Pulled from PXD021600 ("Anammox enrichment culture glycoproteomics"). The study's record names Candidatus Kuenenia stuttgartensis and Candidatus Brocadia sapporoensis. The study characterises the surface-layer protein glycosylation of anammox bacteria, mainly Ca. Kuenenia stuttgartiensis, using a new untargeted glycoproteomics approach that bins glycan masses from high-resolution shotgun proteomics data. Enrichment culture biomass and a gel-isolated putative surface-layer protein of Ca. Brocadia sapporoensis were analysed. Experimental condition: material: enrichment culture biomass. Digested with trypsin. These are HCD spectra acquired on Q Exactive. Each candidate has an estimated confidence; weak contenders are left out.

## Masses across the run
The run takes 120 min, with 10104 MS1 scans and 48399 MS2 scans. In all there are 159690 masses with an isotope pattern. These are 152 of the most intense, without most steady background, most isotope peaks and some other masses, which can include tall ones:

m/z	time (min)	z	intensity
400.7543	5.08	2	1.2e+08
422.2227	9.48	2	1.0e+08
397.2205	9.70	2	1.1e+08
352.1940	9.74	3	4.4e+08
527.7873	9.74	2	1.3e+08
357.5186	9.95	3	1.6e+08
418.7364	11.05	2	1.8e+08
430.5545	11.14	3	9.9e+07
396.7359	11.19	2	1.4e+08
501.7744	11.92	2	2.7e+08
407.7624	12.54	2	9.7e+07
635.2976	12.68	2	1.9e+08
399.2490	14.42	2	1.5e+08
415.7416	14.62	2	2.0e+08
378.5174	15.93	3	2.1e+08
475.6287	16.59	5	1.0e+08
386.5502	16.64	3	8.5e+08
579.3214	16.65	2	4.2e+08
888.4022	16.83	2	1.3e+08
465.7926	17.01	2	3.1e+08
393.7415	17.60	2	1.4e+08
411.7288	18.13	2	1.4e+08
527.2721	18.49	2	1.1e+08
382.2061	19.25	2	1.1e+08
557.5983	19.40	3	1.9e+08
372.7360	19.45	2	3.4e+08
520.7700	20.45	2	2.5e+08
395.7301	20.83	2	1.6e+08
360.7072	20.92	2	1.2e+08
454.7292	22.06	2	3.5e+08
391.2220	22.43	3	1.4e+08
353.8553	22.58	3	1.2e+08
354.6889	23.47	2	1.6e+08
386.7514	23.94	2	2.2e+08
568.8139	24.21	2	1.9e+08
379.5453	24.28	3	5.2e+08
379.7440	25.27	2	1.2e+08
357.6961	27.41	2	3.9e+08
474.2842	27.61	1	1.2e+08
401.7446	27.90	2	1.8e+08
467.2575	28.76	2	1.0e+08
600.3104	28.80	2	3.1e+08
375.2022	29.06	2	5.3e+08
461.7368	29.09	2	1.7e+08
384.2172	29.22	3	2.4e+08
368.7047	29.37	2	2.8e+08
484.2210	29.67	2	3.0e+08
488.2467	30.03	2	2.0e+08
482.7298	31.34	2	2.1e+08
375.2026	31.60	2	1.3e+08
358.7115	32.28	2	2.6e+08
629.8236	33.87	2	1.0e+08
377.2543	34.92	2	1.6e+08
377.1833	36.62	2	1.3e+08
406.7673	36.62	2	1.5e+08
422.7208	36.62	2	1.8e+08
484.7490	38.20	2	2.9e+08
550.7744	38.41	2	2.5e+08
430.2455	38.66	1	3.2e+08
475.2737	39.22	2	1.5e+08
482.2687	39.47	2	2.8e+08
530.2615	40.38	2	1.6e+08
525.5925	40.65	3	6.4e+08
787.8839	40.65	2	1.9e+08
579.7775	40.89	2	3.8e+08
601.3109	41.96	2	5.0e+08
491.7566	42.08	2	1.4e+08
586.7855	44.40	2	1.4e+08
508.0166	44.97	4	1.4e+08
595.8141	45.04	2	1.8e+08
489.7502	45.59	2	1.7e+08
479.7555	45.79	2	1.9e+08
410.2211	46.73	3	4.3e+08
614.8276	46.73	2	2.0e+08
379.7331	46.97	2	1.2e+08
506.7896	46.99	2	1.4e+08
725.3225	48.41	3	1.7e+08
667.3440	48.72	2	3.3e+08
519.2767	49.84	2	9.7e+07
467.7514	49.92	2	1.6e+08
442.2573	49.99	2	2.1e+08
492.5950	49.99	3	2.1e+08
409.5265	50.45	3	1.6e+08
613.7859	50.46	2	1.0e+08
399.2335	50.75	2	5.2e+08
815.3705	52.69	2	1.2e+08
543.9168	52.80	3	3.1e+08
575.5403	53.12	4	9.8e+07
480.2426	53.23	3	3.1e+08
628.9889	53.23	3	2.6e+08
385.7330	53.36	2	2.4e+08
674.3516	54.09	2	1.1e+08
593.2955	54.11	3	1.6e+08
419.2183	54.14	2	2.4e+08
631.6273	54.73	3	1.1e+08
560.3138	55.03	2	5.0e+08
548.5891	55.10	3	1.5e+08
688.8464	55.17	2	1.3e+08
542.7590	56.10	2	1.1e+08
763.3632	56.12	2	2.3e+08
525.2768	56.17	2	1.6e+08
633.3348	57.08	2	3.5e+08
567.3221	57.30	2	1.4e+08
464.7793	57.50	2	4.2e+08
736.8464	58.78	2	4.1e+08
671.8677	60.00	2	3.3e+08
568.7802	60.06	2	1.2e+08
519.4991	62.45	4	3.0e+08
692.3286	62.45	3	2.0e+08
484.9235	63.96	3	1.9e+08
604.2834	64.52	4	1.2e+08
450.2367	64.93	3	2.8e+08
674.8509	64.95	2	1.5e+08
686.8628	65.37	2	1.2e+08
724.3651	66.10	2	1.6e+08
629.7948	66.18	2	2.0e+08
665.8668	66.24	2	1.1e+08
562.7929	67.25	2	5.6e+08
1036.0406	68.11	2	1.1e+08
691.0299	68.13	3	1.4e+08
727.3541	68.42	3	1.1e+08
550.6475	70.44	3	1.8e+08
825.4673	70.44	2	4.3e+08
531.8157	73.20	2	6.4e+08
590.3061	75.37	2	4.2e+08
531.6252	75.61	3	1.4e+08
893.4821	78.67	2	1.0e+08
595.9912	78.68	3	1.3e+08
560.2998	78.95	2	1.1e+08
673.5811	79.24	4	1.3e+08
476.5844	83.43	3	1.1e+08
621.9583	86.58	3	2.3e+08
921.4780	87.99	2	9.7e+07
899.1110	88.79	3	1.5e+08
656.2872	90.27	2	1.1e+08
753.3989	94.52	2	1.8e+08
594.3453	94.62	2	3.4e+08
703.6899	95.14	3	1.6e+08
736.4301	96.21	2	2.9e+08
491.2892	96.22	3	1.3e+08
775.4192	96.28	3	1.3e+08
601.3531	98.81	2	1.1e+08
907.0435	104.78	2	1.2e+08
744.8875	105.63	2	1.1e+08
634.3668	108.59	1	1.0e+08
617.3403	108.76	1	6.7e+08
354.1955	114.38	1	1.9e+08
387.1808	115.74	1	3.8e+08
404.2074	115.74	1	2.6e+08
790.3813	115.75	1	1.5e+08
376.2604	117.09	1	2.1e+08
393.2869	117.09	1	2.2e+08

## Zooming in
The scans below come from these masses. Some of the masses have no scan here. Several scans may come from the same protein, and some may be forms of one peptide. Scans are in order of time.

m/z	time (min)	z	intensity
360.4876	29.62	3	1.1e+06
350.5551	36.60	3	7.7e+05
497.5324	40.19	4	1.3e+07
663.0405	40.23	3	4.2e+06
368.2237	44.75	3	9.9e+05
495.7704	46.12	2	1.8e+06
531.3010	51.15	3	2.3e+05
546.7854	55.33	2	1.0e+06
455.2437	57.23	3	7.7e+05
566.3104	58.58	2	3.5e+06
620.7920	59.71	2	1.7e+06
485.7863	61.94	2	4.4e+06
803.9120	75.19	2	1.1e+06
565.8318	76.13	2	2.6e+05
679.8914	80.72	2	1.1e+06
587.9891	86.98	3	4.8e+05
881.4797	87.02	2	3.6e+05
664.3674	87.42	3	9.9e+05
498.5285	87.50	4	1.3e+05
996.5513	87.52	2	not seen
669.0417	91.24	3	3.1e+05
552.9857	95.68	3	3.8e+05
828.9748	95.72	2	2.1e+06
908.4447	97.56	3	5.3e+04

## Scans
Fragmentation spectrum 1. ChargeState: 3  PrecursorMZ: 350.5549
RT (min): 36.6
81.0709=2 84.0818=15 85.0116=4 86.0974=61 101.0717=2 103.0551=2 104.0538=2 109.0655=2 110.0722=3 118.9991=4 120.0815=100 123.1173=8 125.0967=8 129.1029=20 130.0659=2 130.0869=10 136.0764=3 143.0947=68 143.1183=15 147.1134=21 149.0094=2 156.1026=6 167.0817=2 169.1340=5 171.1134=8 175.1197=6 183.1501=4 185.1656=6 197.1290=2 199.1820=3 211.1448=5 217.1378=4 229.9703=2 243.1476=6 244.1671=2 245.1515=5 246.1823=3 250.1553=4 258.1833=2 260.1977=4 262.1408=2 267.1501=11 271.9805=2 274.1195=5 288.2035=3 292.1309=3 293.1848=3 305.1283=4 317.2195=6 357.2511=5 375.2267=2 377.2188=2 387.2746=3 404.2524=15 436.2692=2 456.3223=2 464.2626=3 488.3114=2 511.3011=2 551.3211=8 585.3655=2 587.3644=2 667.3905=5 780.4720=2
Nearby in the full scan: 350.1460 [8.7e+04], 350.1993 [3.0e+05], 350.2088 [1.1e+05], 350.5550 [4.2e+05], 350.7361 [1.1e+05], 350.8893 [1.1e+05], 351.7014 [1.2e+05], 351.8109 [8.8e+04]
Match: VAVIGVGHLGK (confidence 0.98)
Source protein: Putative 1-carboxy-3-chloro-3,4-dihydroxycyclohexa-1, 5-diene dehydrogenase (CbaC, Q1Q7H7, Kuenenia stuttgartiensis)
Interpreted peaks:
147.11 y1
317.22 y3
511.30 y5
667.39 y7
780.47 y8
171.11 b2
129.10 y1-H2O
130.09 y1-NH3
436.27 y4-H2O
143.12 a2
84.08 imm(K-NH3)
86.10 imm(L/I)
110.07 imm(H)

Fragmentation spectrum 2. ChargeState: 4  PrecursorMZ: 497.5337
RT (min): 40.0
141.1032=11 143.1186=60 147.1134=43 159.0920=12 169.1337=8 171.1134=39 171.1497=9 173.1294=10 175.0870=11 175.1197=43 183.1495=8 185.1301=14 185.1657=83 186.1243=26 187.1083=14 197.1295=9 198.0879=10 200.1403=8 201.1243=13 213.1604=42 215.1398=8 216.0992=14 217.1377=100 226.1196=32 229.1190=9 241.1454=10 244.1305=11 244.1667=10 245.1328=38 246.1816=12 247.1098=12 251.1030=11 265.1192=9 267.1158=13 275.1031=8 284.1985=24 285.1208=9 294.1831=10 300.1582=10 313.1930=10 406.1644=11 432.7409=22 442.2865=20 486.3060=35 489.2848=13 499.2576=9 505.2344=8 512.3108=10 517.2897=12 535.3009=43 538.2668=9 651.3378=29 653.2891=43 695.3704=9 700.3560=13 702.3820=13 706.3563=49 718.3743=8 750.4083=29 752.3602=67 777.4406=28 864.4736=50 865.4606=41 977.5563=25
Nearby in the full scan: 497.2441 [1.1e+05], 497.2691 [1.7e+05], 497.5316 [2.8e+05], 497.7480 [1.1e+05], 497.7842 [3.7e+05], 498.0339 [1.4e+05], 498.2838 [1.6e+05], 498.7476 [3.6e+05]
Match: VIAVEPSGSAVLSGGKPGPHK (confidence 0.90)
Source protein: cysteine synthase (cysK, Q1Q2R6, Kuenenia stuttgartiensis)
Interpreted peaks:
147.11 y1
535.30 y5
777.44 y8
864.47 y9
432.74 y9(2+)
977.56 y10
489.28 y10(2+)
213.16 b2
284.20 b3
512.31 b5
185.17 a2
198.09 internal-GSA-H2O
216.10 internal-GSA
300.16 internal-AVE
499.26 internal-PSGSAV

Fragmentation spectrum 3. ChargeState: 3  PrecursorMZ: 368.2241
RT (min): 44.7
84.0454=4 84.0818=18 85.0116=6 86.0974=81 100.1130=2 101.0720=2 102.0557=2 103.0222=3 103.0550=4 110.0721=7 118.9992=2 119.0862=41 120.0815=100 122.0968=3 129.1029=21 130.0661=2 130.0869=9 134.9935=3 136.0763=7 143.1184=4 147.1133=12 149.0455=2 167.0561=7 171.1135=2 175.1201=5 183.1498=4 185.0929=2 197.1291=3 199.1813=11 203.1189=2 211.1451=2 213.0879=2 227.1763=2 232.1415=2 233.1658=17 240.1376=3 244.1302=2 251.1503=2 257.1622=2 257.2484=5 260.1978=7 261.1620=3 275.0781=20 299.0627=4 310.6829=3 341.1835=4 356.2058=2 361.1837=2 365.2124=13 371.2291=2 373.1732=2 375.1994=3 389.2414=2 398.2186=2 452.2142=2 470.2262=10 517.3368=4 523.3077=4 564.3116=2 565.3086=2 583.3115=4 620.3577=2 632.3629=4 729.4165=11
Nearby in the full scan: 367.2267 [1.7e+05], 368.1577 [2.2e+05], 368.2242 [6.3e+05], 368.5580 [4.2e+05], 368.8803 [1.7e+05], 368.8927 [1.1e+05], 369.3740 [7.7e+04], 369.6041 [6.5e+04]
Match: FILPDKEIK (confidence 0.99)
Source protein: Biotin synthase (bioB, Q1Q6F4, Kuenenia stuttgartiensis)
Interpreted peaks:
147.11 y1
260.20 y2
389.24 y3
517.34 y4
632.36 y5
729.42 y6
365.21 y6(2+)
261.16 b2
129.10 y1-H2O
130.09 y1-NH3
371.23 y3-H2O
356.21 y6-H2O(2+)
233.17 a2
183.15 internal-LP-CO
185.09 internal-PD-CO
199.18 internal-IL-CO
211.15 internal-LP
213.09 internal-PD
227.18 internal-IL
244.13 internal-DK
341.18 internal-PDK
373.17 internal-DKE
470.23 internal-PDKE
583.31 internal-PDKEI
84.05 imm(E-H2O)
84.08 imm(K-NH3)
86.10 imm(L/I)
102.06 imm(E)
120.08 imm(F)

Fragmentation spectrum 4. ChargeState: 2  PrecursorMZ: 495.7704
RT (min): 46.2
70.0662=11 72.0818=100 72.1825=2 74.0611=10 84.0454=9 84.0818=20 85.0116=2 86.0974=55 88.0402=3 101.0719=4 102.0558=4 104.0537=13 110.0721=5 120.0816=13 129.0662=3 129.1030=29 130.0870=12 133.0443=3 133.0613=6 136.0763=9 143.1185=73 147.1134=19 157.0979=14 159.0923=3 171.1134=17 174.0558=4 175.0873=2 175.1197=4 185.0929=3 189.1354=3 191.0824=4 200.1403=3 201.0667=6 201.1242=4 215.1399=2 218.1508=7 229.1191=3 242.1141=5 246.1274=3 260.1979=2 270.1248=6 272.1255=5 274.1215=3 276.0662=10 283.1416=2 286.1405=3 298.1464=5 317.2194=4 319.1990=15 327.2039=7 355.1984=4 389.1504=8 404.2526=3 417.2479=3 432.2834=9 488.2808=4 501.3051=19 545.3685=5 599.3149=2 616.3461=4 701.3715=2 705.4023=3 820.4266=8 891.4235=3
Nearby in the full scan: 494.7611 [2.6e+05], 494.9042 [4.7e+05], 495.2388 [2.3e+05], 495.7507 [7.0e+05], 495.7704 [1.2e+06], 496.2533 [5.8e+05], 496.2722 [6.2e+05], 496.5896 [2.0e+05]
Match: GLDC[Carbamidomethyl]IITAK (confidence 0.99)
Source protein: cysteine synthase (cysK, Q1Q2R6, Kuenenia stuttgartiensis)
Interpreted peaks:
147.11 y1
218.15 y2
319.20 y3
432.28 y4
545.37 y5
705.40 y6
820.43 y7
171.11 b2
286.14 b3
129.10 y1-H2O
130.09 y1-NH3
200.14 y2-H2O
201.12 y2-NH3
143.12 a2
389.15 internal-LDC[Carbamidomethyl]
74.06 imm(T)
84.08 imm(K-NH3)
86.10 imm(L/I)
88.04 imm(D)
133.04 imm(C(cam))

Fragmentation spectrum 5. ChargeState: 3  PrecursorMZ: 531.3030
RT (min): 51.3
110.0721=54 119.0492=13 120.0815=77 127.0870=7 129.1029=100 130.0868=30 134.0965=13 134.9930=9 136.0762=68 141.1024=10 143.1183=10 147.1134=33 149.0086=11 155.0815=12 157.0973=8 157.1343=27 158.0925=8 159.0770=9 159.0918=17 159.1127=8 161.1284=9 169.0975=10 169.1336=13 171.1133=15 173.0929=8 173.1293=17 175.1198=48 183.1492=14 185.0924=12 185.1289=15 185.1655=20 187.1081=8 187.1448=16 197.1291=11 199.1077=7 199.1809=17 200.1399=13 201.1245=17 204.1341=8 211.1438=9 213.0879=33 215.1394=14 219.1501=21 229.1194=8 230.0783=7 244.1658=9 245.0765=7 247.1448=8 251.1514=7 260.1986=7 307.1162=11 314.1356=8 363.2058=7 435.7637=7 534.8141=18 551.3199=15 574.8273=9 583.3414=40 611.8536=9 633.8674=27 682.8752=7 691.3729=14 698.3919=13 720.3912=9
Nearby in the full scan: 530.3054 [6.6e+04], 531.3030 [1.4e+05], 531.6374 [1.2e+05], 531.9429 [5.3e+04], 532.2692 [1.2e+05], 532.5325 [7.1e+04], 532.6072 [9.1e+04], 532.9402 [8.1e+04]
Match: LPDTPPTPVETLRR (confidence 0.90)
Source protein: Putative pyruvate formate lyase activating enzyme 1 (PflA, Q1PZP2, Kuenenia stuttgartiensis)
Interpreted peaks:
175.12 y1
435.76 y7(2+)
534.81 y9(2+)
583.34 y10(2+)
633.87 y11(2+)
691.37 y12(2+)
211.14 b2
158.09 y1-NH3
574.83 y10-NH3(2+)
183.15 a2

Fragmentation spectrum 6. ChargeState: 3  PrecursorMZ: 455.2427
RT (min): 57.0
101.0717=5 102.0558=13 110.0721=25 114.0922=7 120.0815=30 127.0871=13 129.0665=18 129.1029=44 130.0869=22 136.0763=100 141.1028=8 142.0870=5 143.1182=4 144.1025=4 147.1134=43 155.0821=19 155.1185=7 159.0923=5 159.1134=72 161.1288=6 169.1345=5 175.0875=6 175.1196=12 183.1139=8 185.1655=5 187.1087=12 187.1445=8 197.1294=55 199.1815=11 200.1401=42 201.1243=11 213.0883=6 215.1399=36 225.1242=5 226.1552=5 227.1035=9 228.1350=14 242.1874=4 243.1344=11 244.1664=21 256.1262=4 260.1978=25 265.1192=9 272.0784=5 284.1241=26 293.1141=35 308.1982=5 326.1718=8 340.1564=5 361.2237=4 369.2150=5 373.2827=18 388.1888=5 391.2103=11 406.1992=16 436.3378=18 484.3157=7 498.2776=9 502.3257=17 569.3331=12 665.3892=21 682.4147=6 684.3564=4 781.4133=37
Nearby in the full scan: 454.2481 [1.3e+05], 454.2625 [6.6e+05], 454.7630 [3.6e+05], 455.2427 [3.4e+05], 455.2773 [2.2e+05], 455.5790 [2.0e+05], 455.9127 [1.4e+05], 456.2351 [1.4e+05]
Match: SVGPEIPWHVSR (confidence 0.99)
Source protein: Putative pyruvate formate lyase activating enzyme 1 (PflA, Q1PZP2, Kuenenia stuttgartiensis)
Interpreted peaks:
175.12 y1
361.22 y3
498.28 y4
684.36 y5
781.41 y6
391.21 y6(2+)
187.11 b2
159.11 a2
102.06 imm(E)
110.07 imm(H)
159.09 imm(W)

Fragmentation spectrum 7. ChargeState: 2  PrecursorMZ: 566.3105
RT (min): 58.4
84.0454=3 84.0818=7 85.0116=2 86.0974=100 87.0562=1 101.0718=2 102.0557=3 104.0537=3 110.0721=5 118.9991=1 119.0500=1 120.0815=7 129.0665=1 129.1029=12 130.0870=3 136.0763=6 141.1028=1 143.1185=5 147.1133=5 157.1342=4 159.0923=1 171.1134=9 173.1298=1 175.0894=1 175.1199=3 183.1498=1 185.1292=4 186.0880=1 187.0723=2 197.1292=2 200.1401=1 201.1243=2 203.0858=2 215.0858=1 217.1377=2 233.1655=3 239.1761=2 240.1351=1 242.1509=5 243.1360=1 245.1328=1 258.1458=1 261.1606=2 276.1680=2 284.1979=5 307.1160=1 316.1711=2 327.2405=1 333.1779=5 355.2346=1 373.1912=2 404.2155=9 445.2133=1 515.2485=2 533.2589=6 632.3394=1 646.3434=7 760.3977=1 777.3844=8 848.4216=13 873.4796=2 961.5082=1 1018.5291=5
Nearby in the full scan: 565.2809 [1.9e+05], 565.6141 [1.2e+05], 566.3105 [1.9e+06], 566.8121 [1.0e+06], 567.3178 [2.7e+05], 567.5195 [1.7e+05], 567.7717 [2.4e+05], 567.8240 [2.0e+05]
Match: IGIAMIEAGEK (confidence 0.99)
Source protein: cysteine synthase (cysK, Q1Q2R6, Kuenenia stuttgartiensis)
Interpreted peaks:
147.11 y1
333.18 y3
404.22 y4
533.26 y5
646.34 y6
777.38 y7
848.42 y8
961.51 y9
1018.53 y10
171.11 b2
284.20 b3
355.23 b4
129.10 y1-H2O
130.09 y1-NH3
258.15 y2-H2O
515.25 y5-H2O
143.12 a2
327.24 a4
101.07 internal-AG-CO
129.07 internal-AG
157.13 internal-IA-CO
175.09 internal-AM-CO
185.13 internal-IA
187.07 internal-GE
203.09 internal-AM
217.14 internal-MI-CO
242.15 internal-GIA
243.14 internal-IE
245.13 internal-MI
316.17 internal-IAM
373.19 internal-GIAM
445.21 internal-AMIE
84.05 imm(E-H2O)
84.08 imm(K-NH3)
86.10 imm(L/I)
102.06 imm(E)
104.05 imm(M)

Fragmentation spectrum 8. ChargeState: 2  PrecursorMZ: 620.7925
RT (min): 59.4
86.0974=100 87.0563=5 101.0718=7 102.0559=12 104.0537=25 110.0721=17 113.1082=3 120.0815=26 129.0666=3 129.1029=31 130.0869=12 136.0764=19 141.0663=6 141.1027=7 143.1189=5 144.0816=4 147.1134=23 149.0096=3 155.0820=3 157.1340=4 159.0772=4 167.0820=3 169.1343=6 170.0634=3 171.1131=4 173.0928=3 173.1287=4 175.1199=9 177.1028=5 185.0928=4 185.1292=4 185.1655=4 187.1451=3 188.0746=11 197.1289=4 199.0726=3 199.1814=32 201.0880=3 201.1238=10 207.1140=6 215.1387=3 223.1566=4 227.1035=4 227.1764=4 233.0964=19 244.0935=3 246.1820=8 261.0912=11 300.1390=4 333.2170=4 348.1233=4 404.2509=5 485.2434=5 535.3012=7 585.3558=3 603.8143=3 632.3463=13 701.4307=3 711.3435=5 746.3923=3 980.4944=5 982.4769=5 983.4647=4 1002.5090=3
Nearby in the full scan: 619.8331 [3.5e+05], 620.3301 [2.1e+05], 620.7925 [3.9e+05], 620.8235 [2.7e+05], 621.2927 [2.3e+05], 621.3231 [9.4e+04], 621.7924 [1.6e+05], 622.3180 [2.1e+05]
Match: MESFNPMASVK (confidence 0.99)
Source protein: cysteine synthase (cysK, Q1Q2R6, Kuenenia stuttgartiensis)
Interpreted peaks:
147.11 y1
246.18 y2
333.22 y3
404.25 y4
632.35 y6
746.39 y7
980.49 y9
261.09 b2
348.12 b3
129.10 y1-H2O
130.09 y1-NH3
233.10 a2
300.14 internal-PMA
87.06 imm(N)
102.06 imm(E)
104.05 imm(M)
120.08 imm(F)

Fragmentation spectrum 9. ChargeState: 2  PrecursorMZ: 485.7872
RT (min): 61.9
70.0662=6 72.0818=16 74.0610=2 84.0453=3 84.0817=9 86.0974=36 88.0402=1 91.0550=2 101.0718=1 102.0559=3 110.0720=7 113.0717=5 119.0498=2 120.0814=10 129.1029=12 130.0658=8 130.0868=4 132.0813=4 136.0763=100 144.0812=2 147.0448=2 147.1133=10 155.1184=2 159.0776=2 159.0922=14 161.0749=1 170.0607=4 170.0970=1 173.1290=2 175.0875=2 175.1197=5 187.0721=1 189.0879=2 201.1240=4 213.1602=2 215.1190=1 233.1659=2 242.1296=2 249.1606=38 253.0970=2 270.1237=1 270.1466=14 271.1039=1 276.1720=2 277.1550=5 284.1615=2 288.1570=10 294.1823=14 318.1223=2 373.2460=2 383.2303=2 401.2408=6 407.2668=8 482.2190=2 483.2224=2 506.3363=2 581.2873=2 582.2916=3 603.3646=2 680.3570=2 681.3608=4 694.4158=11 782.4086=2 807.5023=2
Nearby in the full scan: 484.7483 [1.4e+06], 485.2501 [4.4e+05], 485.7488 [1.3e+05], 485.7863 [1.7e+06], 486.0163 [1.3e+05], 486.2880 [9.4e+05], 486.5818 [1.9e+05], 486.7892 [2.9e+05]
Match: YLSTVLFK (confidence 0.99)
Source protein: cysteine synthase (cysK, Q1Q2R6, Kuenenia stuttgartiensis)
Interpreted peaks:
147.11 y1
294.18 y2
407.27 y3
506.34 y4
694.42 y6
807.50 y7
277.16 b2
129.10 y1-H2O
130.09 y1-NH3
276.17 y2-H2O
249.16 a2
173.13 internal-LS-CO
189.09 internal-ST
201.12 internal-LS
213.16 internal-VL
270.15 internal-STV-H2O
288.16 internal-STV
401.24 internal-LSTV
72.08 imm(V)
74.06 imm(T)
84.08 imm(K-NH3)
86.10 imm(L/I)
120.08 imm(F)
136.08 imm(Y)

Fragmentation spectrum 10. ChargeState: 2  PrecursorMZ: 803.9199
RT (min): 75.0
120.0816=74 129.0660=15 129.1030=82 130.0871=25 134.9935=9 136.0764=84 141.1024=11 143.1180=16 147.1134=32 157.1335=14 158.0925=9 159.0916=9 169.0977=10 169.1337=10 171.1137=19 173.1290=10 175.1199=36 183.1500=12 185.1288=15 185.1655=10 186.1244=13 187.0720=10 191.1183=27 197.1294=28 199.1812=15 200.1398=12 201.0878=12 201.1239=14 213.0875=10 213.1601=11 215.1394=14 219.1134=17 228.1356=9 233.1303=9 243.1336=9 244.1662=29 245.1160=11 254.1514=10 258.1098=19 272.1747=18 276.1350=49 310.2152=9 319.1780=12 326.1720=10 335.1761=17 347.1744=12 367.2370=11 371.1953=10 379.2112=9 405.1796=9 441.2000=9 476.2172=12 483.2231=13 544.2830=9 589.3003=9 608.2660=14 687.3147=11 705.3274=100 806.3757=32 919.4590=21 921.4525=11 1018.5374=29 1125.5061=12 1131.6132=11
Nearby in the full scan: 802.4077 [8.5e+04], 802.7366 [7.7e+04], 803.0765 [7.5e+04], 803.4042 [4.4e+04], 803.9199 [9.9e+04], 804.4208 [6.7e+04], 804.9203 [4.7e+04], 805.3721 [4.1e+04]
Match: AFGAEIVLTPGSEGMK (confidence 0.90)
Source protein: cysteine synthase (cysK, Q1Q2R6, Kuenenia stuttgartiensis)
Interpreted peaks:
147.11 y1
335.18 y3
705.33 y7
806.38 y8
919.46 y9
1018.54 y10
1131.61 y11
219.11 b2
276.14 b3
347.17 b4
476.22 b5
589.30 b6
129.10 y1-H2O
130.09 y1-NH3
687.31 y7-H2O
191.12 a2
319.18 a4
258.11 internal-GAE
371.20 internal-GAEI
405.18 internal-FGAE
120.08 imm(F)

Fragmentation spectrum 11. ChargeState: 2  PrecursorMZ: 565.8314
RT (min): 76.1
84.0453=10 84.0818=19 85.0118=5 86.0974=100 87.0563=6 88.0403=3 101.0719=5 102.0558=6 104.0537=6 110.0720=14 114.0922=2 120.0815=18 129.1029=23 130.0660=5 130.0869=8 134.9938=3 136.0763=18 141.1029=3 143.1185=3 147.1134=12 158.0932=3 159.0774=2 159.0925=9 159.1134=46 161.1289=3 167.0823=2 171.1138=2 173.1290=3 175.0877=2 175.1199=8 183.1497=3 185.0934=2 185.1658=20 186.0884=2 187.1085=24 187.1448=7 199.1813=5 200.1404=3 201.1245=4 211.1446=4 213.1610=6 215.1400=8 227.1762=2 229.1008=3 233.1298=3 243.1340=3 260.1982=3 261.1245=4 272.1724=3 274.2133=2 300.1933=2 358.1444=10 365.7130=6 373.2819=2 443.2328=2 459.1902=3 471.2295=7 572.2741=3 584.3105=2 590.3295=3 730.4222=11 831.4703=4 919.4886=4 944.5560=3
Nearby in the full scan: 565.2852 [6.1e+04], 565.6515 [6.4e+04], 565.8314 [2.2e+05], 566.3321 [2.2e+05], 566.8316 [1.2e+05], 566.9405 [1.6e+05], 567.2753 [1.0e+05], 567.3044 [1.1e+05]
Match: SVLTPMEILK (confidence 0.99)
Source protein: Biotin synthase (bioB, Q1Q6F4, Kuenenia stuttgartiensis)
Interpreted peaks:
147.11 y1
260.20 y2
373.28 y3
730.42 y6
365.71 y6(2+)
831.47 y7
944.56 y8
187.11 b2
300.19 b3
129.10 y1-H2O
130.09 y1-NH3
159.11 a2
185.17 internal-VL-CO
187.14 internal-LT-CO
199.18 internal-IL-CO
213.16 internal-VL
215.14 internal-LT
227.18 internal-IL
229.10 internal-PM
243.13 internal-EI
358.14 internal-PME
443.23 internal-LTPM
459.19 internal-TPME
471.23 internal-PMEI
584.31 internal-PMEIL
84.05 imm(E-H2O)
84.08 imm(K-NH3)
86.10 imm(L/I)
102.06 imm(E)
104.05 imm(M)

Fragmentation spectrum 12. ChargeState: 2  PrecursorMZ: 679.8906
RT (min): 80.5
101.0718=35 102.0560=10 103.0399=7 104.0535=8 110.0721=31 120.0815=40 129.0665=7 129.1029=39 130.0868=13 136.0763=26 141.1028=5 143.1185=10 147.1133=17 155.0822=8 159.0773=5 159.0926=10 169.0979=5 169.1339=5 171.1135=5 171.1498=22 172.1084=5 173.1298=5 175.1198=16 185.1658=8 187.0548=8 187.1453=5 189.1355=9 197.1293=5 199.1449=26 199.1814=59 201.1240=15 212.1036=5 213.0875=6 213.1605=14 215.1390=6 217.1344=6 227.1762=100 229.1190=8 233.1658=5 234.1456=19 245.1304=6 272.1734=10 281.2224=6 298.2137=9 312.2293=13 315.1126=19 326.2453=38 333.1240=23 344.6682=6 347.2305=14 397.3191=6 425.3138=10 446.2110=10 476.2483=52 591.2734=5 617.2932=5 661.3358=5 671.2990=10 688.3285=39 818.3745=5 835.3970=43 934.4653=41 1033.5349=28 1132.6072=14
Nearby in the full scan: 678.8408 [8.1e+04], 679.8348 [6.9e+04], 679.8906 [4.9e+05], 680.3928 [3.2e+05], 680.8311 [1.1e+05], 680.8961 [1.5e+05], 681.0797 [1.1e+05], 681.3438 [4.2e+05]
Match: LLVVVFPDTGE[Methyl]R (confidence 0.65) or LLVVVFPDTGER[Methyl] (confidence 0.20) or other (confidence 0.15)
Source protein: cysteine synthase (cysK, Q1Q2R6, Kuenenia stuttgartiensis)
Interpreted peaks for the first candidate:
175.12 y1
476.25 y4
591.27 y5
688.33 y6
344.67 y6(2+)
835.40 y7
934.47 y8
1033.53 y9
1132.61 y10
227.18 b2
326.25 b3
425.31 b4
671.30 y6-NH3
818.37 y7-NH3
199.18 a2
397.32 a4
159.08 internal-TG
171.15 internal-VV-CO
185.17 internal-LV-CO
199.14 internal-VV
213.09 internal-PD
213.16 internal-LV
217.13 internal-FP-CO
245.13 internal-FP
298.21 internal-VVV
312.23 internal-LVV
120.08 imm(F)

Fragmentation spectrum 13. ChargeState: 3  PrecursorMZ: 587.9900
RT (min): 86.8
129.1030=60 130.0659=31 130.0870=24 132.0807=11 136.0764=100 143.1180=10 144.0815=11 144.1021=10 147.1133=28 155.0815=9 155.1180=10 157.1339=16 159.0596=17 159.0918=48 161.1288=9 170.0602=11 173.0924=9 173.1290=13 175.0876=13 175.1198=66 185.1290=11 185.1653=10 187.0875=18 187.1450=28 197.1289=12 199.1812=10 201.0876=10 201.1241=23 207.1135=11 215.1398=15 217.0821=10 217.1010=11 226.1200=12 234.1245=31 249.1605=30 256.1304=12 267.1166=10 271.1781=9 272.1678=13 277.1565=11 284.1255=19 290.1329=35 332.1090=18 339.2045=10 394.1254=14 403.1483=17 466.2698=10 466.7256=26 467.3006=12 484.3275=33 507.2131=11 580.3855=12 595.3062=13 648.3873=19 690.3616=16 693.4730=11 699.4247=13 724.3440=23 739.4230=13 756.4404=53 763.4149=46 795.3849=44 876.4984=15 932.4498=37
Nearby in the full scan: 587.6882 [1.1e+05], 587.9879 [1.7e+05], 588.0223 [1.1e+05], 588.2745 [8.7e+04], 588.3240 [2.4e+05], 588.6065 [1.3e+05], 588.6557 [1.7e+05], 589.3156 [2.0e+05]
Match: IYDDITATIGNTPLVR (confidence 0.90)
Source protein: cysteine synthase (cysK, Q1Q2R6, Kuenenia stuttgartiensis)
Interpreted peaks:
175.12 y1
484.33 y4
699.42 y6
756.44 y7
277.16 b2
507.21 b4
467.30 y4-NH3
249.16 a2
394.13 internal-YDD
136.08 imm(Y)

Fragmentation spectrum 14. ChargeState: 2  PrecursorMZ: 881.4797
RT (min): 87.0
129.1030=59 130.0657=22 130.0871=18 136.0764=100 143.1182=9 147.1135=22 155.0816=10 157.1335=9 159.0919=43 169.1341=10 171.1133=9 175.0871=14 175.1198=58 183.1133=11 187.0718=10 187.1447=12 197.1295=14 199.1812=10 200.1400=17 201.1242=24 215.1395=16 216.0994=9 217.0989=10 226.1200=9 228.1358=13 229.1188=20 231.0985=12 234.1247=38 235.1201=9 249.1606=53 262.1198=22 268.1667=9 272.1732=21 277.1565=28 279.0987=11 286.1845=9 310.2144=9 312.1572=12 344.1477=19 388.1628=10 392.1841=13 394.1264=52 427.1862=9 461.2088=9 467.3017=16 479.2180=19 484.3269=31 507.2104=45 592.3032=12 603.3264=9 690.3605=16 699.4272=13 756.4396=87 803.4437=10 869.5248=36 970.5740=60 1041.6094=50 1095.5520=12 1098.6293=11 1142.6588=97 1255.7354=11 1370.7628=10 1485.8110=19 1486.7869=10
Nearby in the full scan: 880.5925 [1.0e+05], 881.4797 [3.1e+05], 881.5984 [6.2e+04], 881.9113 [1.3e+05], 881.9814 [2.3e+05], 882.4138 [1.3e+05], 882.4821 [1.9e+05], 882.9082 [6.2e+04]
The same neutral mass as scan 13, at another charge and at about the same time. Recurring here: scan 13's b2, b4, y1, y4 and y7.
Match: IYDDITATIGNTPLVR (confidence 0.99)
Source protein: cysteine synthase (cysK, Q1Q2R6, Kuenenia stuttgartiensis)
Interpreted peaks:
175.12 y1
484.33 y4
756.44 y7
869.52 y8
970.57 y9
1041.61 y10
1142.66 y11
1255.74 y12
1370.76 y13
1485.81 y14
277.16 b2
392.18 b3
507.21 b4
467.30 y4-NH3
249.16 a2
479.22 a4
143.12 internal-IG-CO
171.11 internal-IG
187.14 internal-IT-CO
197.13 internal-IT-H2O
201.12 internal-DI-CO
215.14 internal-IT
216.10 internal-NT
229.12 internal-DI
279.10 internal-YD
310.21 internal-PLV
344.15 internal-DDI
394.13 internal-YDD
136.08 imm(Y)
Probably co-isolated: NFSGMMYEISHYGVK/2 at m/z 881.91, with y1 147.11, b2 262.12, y5 603.33, y6 690.36, y7 803.44, y9 1095.55

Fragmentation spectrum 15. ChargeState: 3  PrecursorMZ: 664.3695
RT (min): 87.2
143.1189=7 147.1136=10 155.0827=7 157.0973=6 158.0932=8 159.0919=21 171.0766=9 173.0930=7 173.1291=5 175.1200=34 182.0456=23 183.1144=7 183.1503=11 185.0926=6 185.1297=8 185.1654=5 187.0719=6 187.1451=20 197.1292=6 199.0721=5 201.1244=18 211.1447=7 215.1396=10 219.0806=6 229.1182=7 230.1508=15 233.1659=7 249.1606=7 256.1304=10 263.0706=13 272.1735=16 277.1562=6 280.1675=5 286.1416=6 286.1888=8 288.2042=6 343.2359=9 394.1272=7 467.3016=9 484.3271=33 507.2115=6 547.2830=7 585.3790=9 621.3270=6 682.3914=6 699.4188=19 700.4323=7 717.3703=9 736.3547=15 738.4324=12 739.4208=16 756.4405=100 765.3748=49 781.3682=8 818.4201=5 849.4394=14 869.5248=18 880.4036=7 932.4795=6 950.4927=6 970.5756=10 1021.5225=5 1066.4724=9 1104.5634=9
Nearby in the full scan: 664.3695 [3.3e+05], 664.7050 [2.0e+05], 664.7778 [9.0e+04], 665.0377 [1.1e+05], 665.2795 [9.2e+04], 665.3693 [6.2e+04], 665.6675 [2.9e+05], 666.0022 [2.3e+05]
Relative to scan 13, the neutral mass is about 229.14 Da heavier. Shared peaks include scan 13's y1, y4, y6 and y7. Shifted by that mass: scan 13's b4 to 736.35 (b6 here).
Match: TKIYDDITATIGNTPLVR (confidence 0.99)
Source protein: cysteine synthase (cysK, Q1Q2R6, Kuenenia stuttgartiensis)
Interpreted peaks:
175.12 y1
484.33 y4
585.38 y5
699.42 y6
756.44 y7
869.52 y8
970.58 y9
230.15 b2
343.24 b3
621.33 b5
736.35 b6
849.44 b7
950.49 b8
1021.52 b9
158.09 y1-NH3
467.30 y4-NH3
682.39 y6-NH3
738.43 y7-H2O
739.42 y7-NH3
932.48 b8-H2O
1104.56 b10-H2O
155.08 internal-TA-H2O
173.09 internal-TA
183.15 internal-PL-CO
187.15 internal-IT-CO
197.13 internal-IT-H2O
201.12 internal-DI-CO
211.14 internal-PL
215.14 internal-IT
229.12 internal-DI
249.16 internal-IY-CO
277.16 internal-IY
394.13 internal-YDD
507.21 internal-IYDD

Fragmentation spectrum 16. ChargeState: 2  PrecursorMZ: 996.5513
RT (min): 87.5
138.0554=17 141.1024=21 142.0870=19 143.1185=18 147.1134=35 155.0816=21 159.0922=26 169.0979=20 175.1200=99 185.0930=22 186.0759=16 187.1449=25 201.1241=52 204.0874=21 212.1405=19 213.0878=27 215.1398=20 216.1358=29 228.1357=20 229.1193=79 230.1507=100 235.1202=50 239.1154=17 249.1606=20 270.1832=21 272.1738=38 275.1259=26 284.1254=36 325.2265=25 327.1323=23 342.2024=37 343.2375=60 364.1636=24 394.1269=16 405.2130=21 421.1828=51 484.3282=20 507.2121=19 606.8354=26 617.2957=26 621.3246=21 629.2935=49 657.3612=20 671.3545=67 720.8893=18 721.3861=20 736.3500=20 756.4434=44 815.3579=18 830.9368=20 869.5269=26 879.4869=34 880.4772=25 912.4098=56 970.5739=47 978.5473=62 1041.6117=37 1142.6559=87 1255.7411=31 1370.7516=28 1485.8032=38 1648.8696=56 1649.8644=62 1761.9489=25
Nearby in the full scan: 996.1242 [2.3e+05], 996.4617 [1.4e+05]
Match: TKIYDDITATIGNTPLVR via the M+1 peak (confidence 0.99)
Source protein: cysteine synthase (cysK, Q1Q2R6, Kuenenia stuttgartiensis)
Interpreted peaks:
175.12 y1
484.33 y4
756.44 y7
869.53 y8
970.57 y9
1041.61 y10
1142.66 y11
1255.74 y12
1370.75 y13
1485.80 y14
1648.87 y15
1761.95 y16
230.15 b2
343.24 b3
621.32 b5
736.35 b6
212.14 b2-H2O
325.23 b3-H2O
394.13 internal-YDD
507.21 internal-IYDD
1649.86 y15+i

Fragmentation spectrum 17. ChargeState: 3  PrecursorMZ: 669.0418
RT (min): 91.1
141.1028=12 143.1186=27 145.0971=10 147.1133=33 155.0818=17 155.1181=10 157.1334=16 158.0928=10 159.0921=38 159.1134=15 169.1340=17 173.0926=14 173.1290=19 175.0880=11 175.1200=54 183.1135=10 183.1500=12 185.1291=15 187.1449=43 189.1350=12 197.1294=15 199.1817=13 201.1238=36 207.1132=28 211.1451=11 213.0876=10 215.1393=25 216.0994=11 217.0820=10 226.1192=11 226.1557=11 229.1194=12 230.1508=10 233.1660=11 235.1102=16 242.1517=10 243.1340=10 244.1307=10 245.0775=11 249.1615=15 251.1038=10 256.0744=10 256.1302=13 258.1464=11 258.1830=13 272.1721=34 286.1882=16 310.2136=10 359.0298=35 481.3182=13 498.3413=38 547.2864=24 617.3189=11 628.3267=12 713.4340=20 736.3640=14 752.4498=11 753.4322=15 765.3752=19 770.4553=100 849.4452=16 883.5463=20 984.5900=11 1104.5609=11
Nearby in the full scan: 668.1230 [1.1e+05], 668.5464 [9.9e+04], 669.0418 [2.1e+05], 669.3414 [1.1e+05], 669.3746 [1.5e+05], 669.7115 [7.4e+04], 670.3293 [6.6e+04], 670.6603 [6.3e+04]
Relative to scan 15, the neutral mass is about 14.02 Da heavier. Shared peaks include that scan's b2, b6 and b7. Moved by the same mass: scan 15's y1 to 189.14, y4 to 498.34, y6 to 713.43, y7 to 770.46, y8 to 883.55.
Match: TKIYDDITATIGNTPLVR[Methyl] (confidence 0.65) or other (confidence 0.35)
Source protein: cysteine synthase (cysK, Q1Q2R6, Kuenenia stuttgartiensis), if the peptide is right
Interpreted peaks:
189.14 y1
498.34 y4
713.43 y6
770.46 y7
883.55 y8
984.59 y9
230.15 b2
736.36 b6
849.45 b7
481.32 y4-NH3
752.45 y7-H2O
753.43 y7-NH3
1104.56 b10-H2O
310.21 internal-PLV

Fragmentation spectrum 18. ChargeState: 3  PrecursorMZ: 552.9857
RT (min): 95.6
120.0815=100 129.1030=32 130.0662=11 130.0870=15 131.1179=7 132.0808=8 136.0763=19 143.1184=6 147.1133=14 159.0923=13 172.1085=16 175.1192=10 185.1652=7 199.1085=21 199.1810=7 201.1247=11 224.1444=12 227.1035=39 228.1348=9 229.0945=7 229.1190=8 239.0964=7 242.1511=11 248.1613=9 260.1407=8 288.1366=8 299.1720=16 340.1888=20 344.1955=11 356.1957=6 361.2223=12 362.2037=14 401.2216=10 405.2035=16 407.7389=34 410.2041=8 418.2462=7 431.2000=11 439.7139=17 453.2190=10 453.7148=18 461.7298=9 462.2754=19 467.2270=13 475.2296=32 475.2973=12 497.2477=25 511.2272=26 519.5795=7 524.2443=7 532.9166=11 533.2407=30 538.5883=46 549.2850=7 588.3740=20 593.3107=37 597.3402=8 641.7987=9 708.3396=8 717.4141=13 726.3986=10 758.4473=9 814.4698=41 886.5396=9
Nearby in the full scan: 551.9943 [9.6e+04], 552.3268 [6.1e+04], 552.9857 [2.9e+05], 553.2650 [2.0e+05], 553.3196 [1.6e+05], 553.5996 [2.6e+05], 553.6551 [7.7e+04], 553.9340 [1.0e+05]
Match: IQGLGAGFVPEILNTK (confidence 0.99)
Source protein: cysteine synthase (cysK, Q1Q2R6, Kuenenia stuttgartiensis)
Interpreted peaks:
147.11 y1
248.16 y2
362.20 y3
588.37 y5
717.41 y6
814.47 y7
407.74 y7(2+)
242.15 b2
299.17 b3
597.34 b7
129.10 y1-H2O
130.09 y1-NH3
344.20 y3-H2O
726.40 b8-H2O
228.13 internal-GLG
340.19 internal-PEI
356.20 internal-QGLG
401.22 internal-GFVP
120.08 imm(F)

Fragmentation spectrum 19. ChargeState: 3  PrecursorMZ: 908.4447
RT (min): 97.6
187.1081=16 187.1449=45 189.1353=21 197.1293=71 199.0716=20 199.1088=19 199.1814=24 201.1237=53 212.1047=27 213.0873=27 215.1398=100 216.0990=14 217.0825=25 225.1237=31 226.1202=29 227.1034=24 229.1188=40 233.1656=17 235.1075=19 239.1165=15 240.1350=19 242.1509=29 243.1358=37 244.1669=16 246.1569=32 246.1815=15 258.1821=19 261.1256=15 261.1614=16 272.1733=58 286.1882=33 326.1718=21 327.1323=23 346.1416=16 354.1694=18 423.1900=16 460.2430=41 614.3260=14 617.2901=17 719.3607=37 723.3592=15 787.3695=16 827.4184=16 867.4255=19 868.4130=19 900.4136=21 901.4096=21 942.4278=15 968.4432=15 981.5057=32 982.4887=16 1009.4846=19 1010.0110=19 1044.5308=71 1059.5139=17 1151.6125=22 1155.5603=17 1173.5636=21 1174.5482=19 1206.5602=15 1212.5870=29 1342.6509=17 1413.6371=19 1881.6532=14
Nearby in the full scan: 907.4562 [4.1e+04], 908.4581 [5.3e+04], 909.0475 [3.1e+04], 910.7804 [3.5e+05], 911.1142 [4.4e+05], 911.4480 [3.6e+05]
Match: ELESFVTC[Carbamidomethyl]VLENKEPEVSGEEGLK via the M+1 peak (confidence 0.45) or ELESFVTC[Carbamidomethyl]VLEN[Deamidated]KEPEVSGEEGLK (confidence 0.15) or other (confidence 0.40)
Source protein: Putative 1-carboxy-3-chloro-3,4-dihydroxycyclohexa-1, 5-diene dehydrogenase (CbaC, Q1Q7H7, Kuenenia stuttgartiensis), if the peptide is right
Interpreted peaks for the first candidate:
719.36 y7
1044.53 y10
1173.56 y11
1009.48 y18(2+)
243.14 b2
614.33 y6-H2O
1155.56 y11-H2O
225.12 b2-H2O
354.17 b3-H2O
215.14 a2
326.17 internal-PEV

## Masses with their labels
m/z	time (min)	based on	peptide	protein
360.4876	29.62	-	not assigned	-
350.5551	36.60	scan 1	VAVIGVGHLGK	CbaC
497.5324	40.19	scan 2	VIAVEPSGSAVLSGGKPGPHK	cysK
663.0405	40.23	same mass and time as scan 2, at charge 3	VIAVEPSGSAVLSGGKPGPHK	cysK
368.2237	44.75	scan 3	FILPDKEIK	bioB
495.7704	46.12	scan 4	GLDC[Carbamidomethyl]IITAK	cysK
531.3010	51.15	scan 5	LPDTPPTPVETLRR	PflA
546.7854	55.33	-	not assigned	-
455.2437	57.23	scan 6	SVGPEIPWHVSR	PflA
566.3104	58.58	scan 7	IGIAMIEAGEK	cysK
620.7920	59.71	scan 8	MESFNPMASVK	cysK
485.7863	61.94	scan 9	YLSTVLFK	cysK
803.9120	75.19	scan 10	AFGAEIVLTPGSEGMK	cysK
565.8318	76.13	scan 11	SVLTPMEILK	bioB
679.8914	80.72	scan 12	LLVVVFPDTGE[Methyl]R (site uncertain)	cysK
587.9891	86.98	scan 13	IYDDITATIGNTPLVR	cysK
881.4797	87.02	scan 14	IYDDITATIGNTPLVR	cysK
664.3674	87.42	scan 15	TKIYDDITATIGNTPLVR	cysK
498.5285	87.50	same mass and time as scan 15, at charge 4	TKIYDDITATIGNTPLVR	cysK
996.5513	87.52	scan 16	TKIYDDITATIGNTPLVR via the M+1 peak	cysK
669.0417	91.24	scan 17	TKIYDDITATIGNTPLVR[Methyl] (uncertain)	cysK, if the peptide is right
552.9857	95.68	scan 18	IQGLGAGFVPEILNTK	cysK
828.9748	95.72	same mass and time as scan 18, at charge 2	IQGLGAGFVPEILNTK	cysK
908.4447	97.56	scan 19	ELESFVTC[Carbamidomethyl]VLENKEPEVSGEEGLK via the M+1 peak (only a guess)	CbaC, if the peptide is right

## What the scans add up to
- Scans 2, 4, 7, 8, 9, 10, 12, 13, 14, 15, 16 and 18: 10 peptides of cysteine synthase (cysK, Q1Q2R6, Kuenenia stuttgartiensis). These scans cover residues 2-19, 26-45, 48-58, 109-124, 200-236 and 288-307 of its 309 residues. Scan 17 may belong here too.
- Scans 3 and 11: 2 peptides of Biotin synthase (bioB, Q1Q6F4, Kuenenia stuttgartiensis). These scans cover residues 249-258 and 265-273 of its 333 residues.
- Scans 5 and 6: 2 peptides of Putative pyruvate formate lyase activating enzyme 1 (PflA, Q1PZP2, Kuenenia stuttgartiensis). These scans cover residues 240-251 and 258-271 of its 336 residues.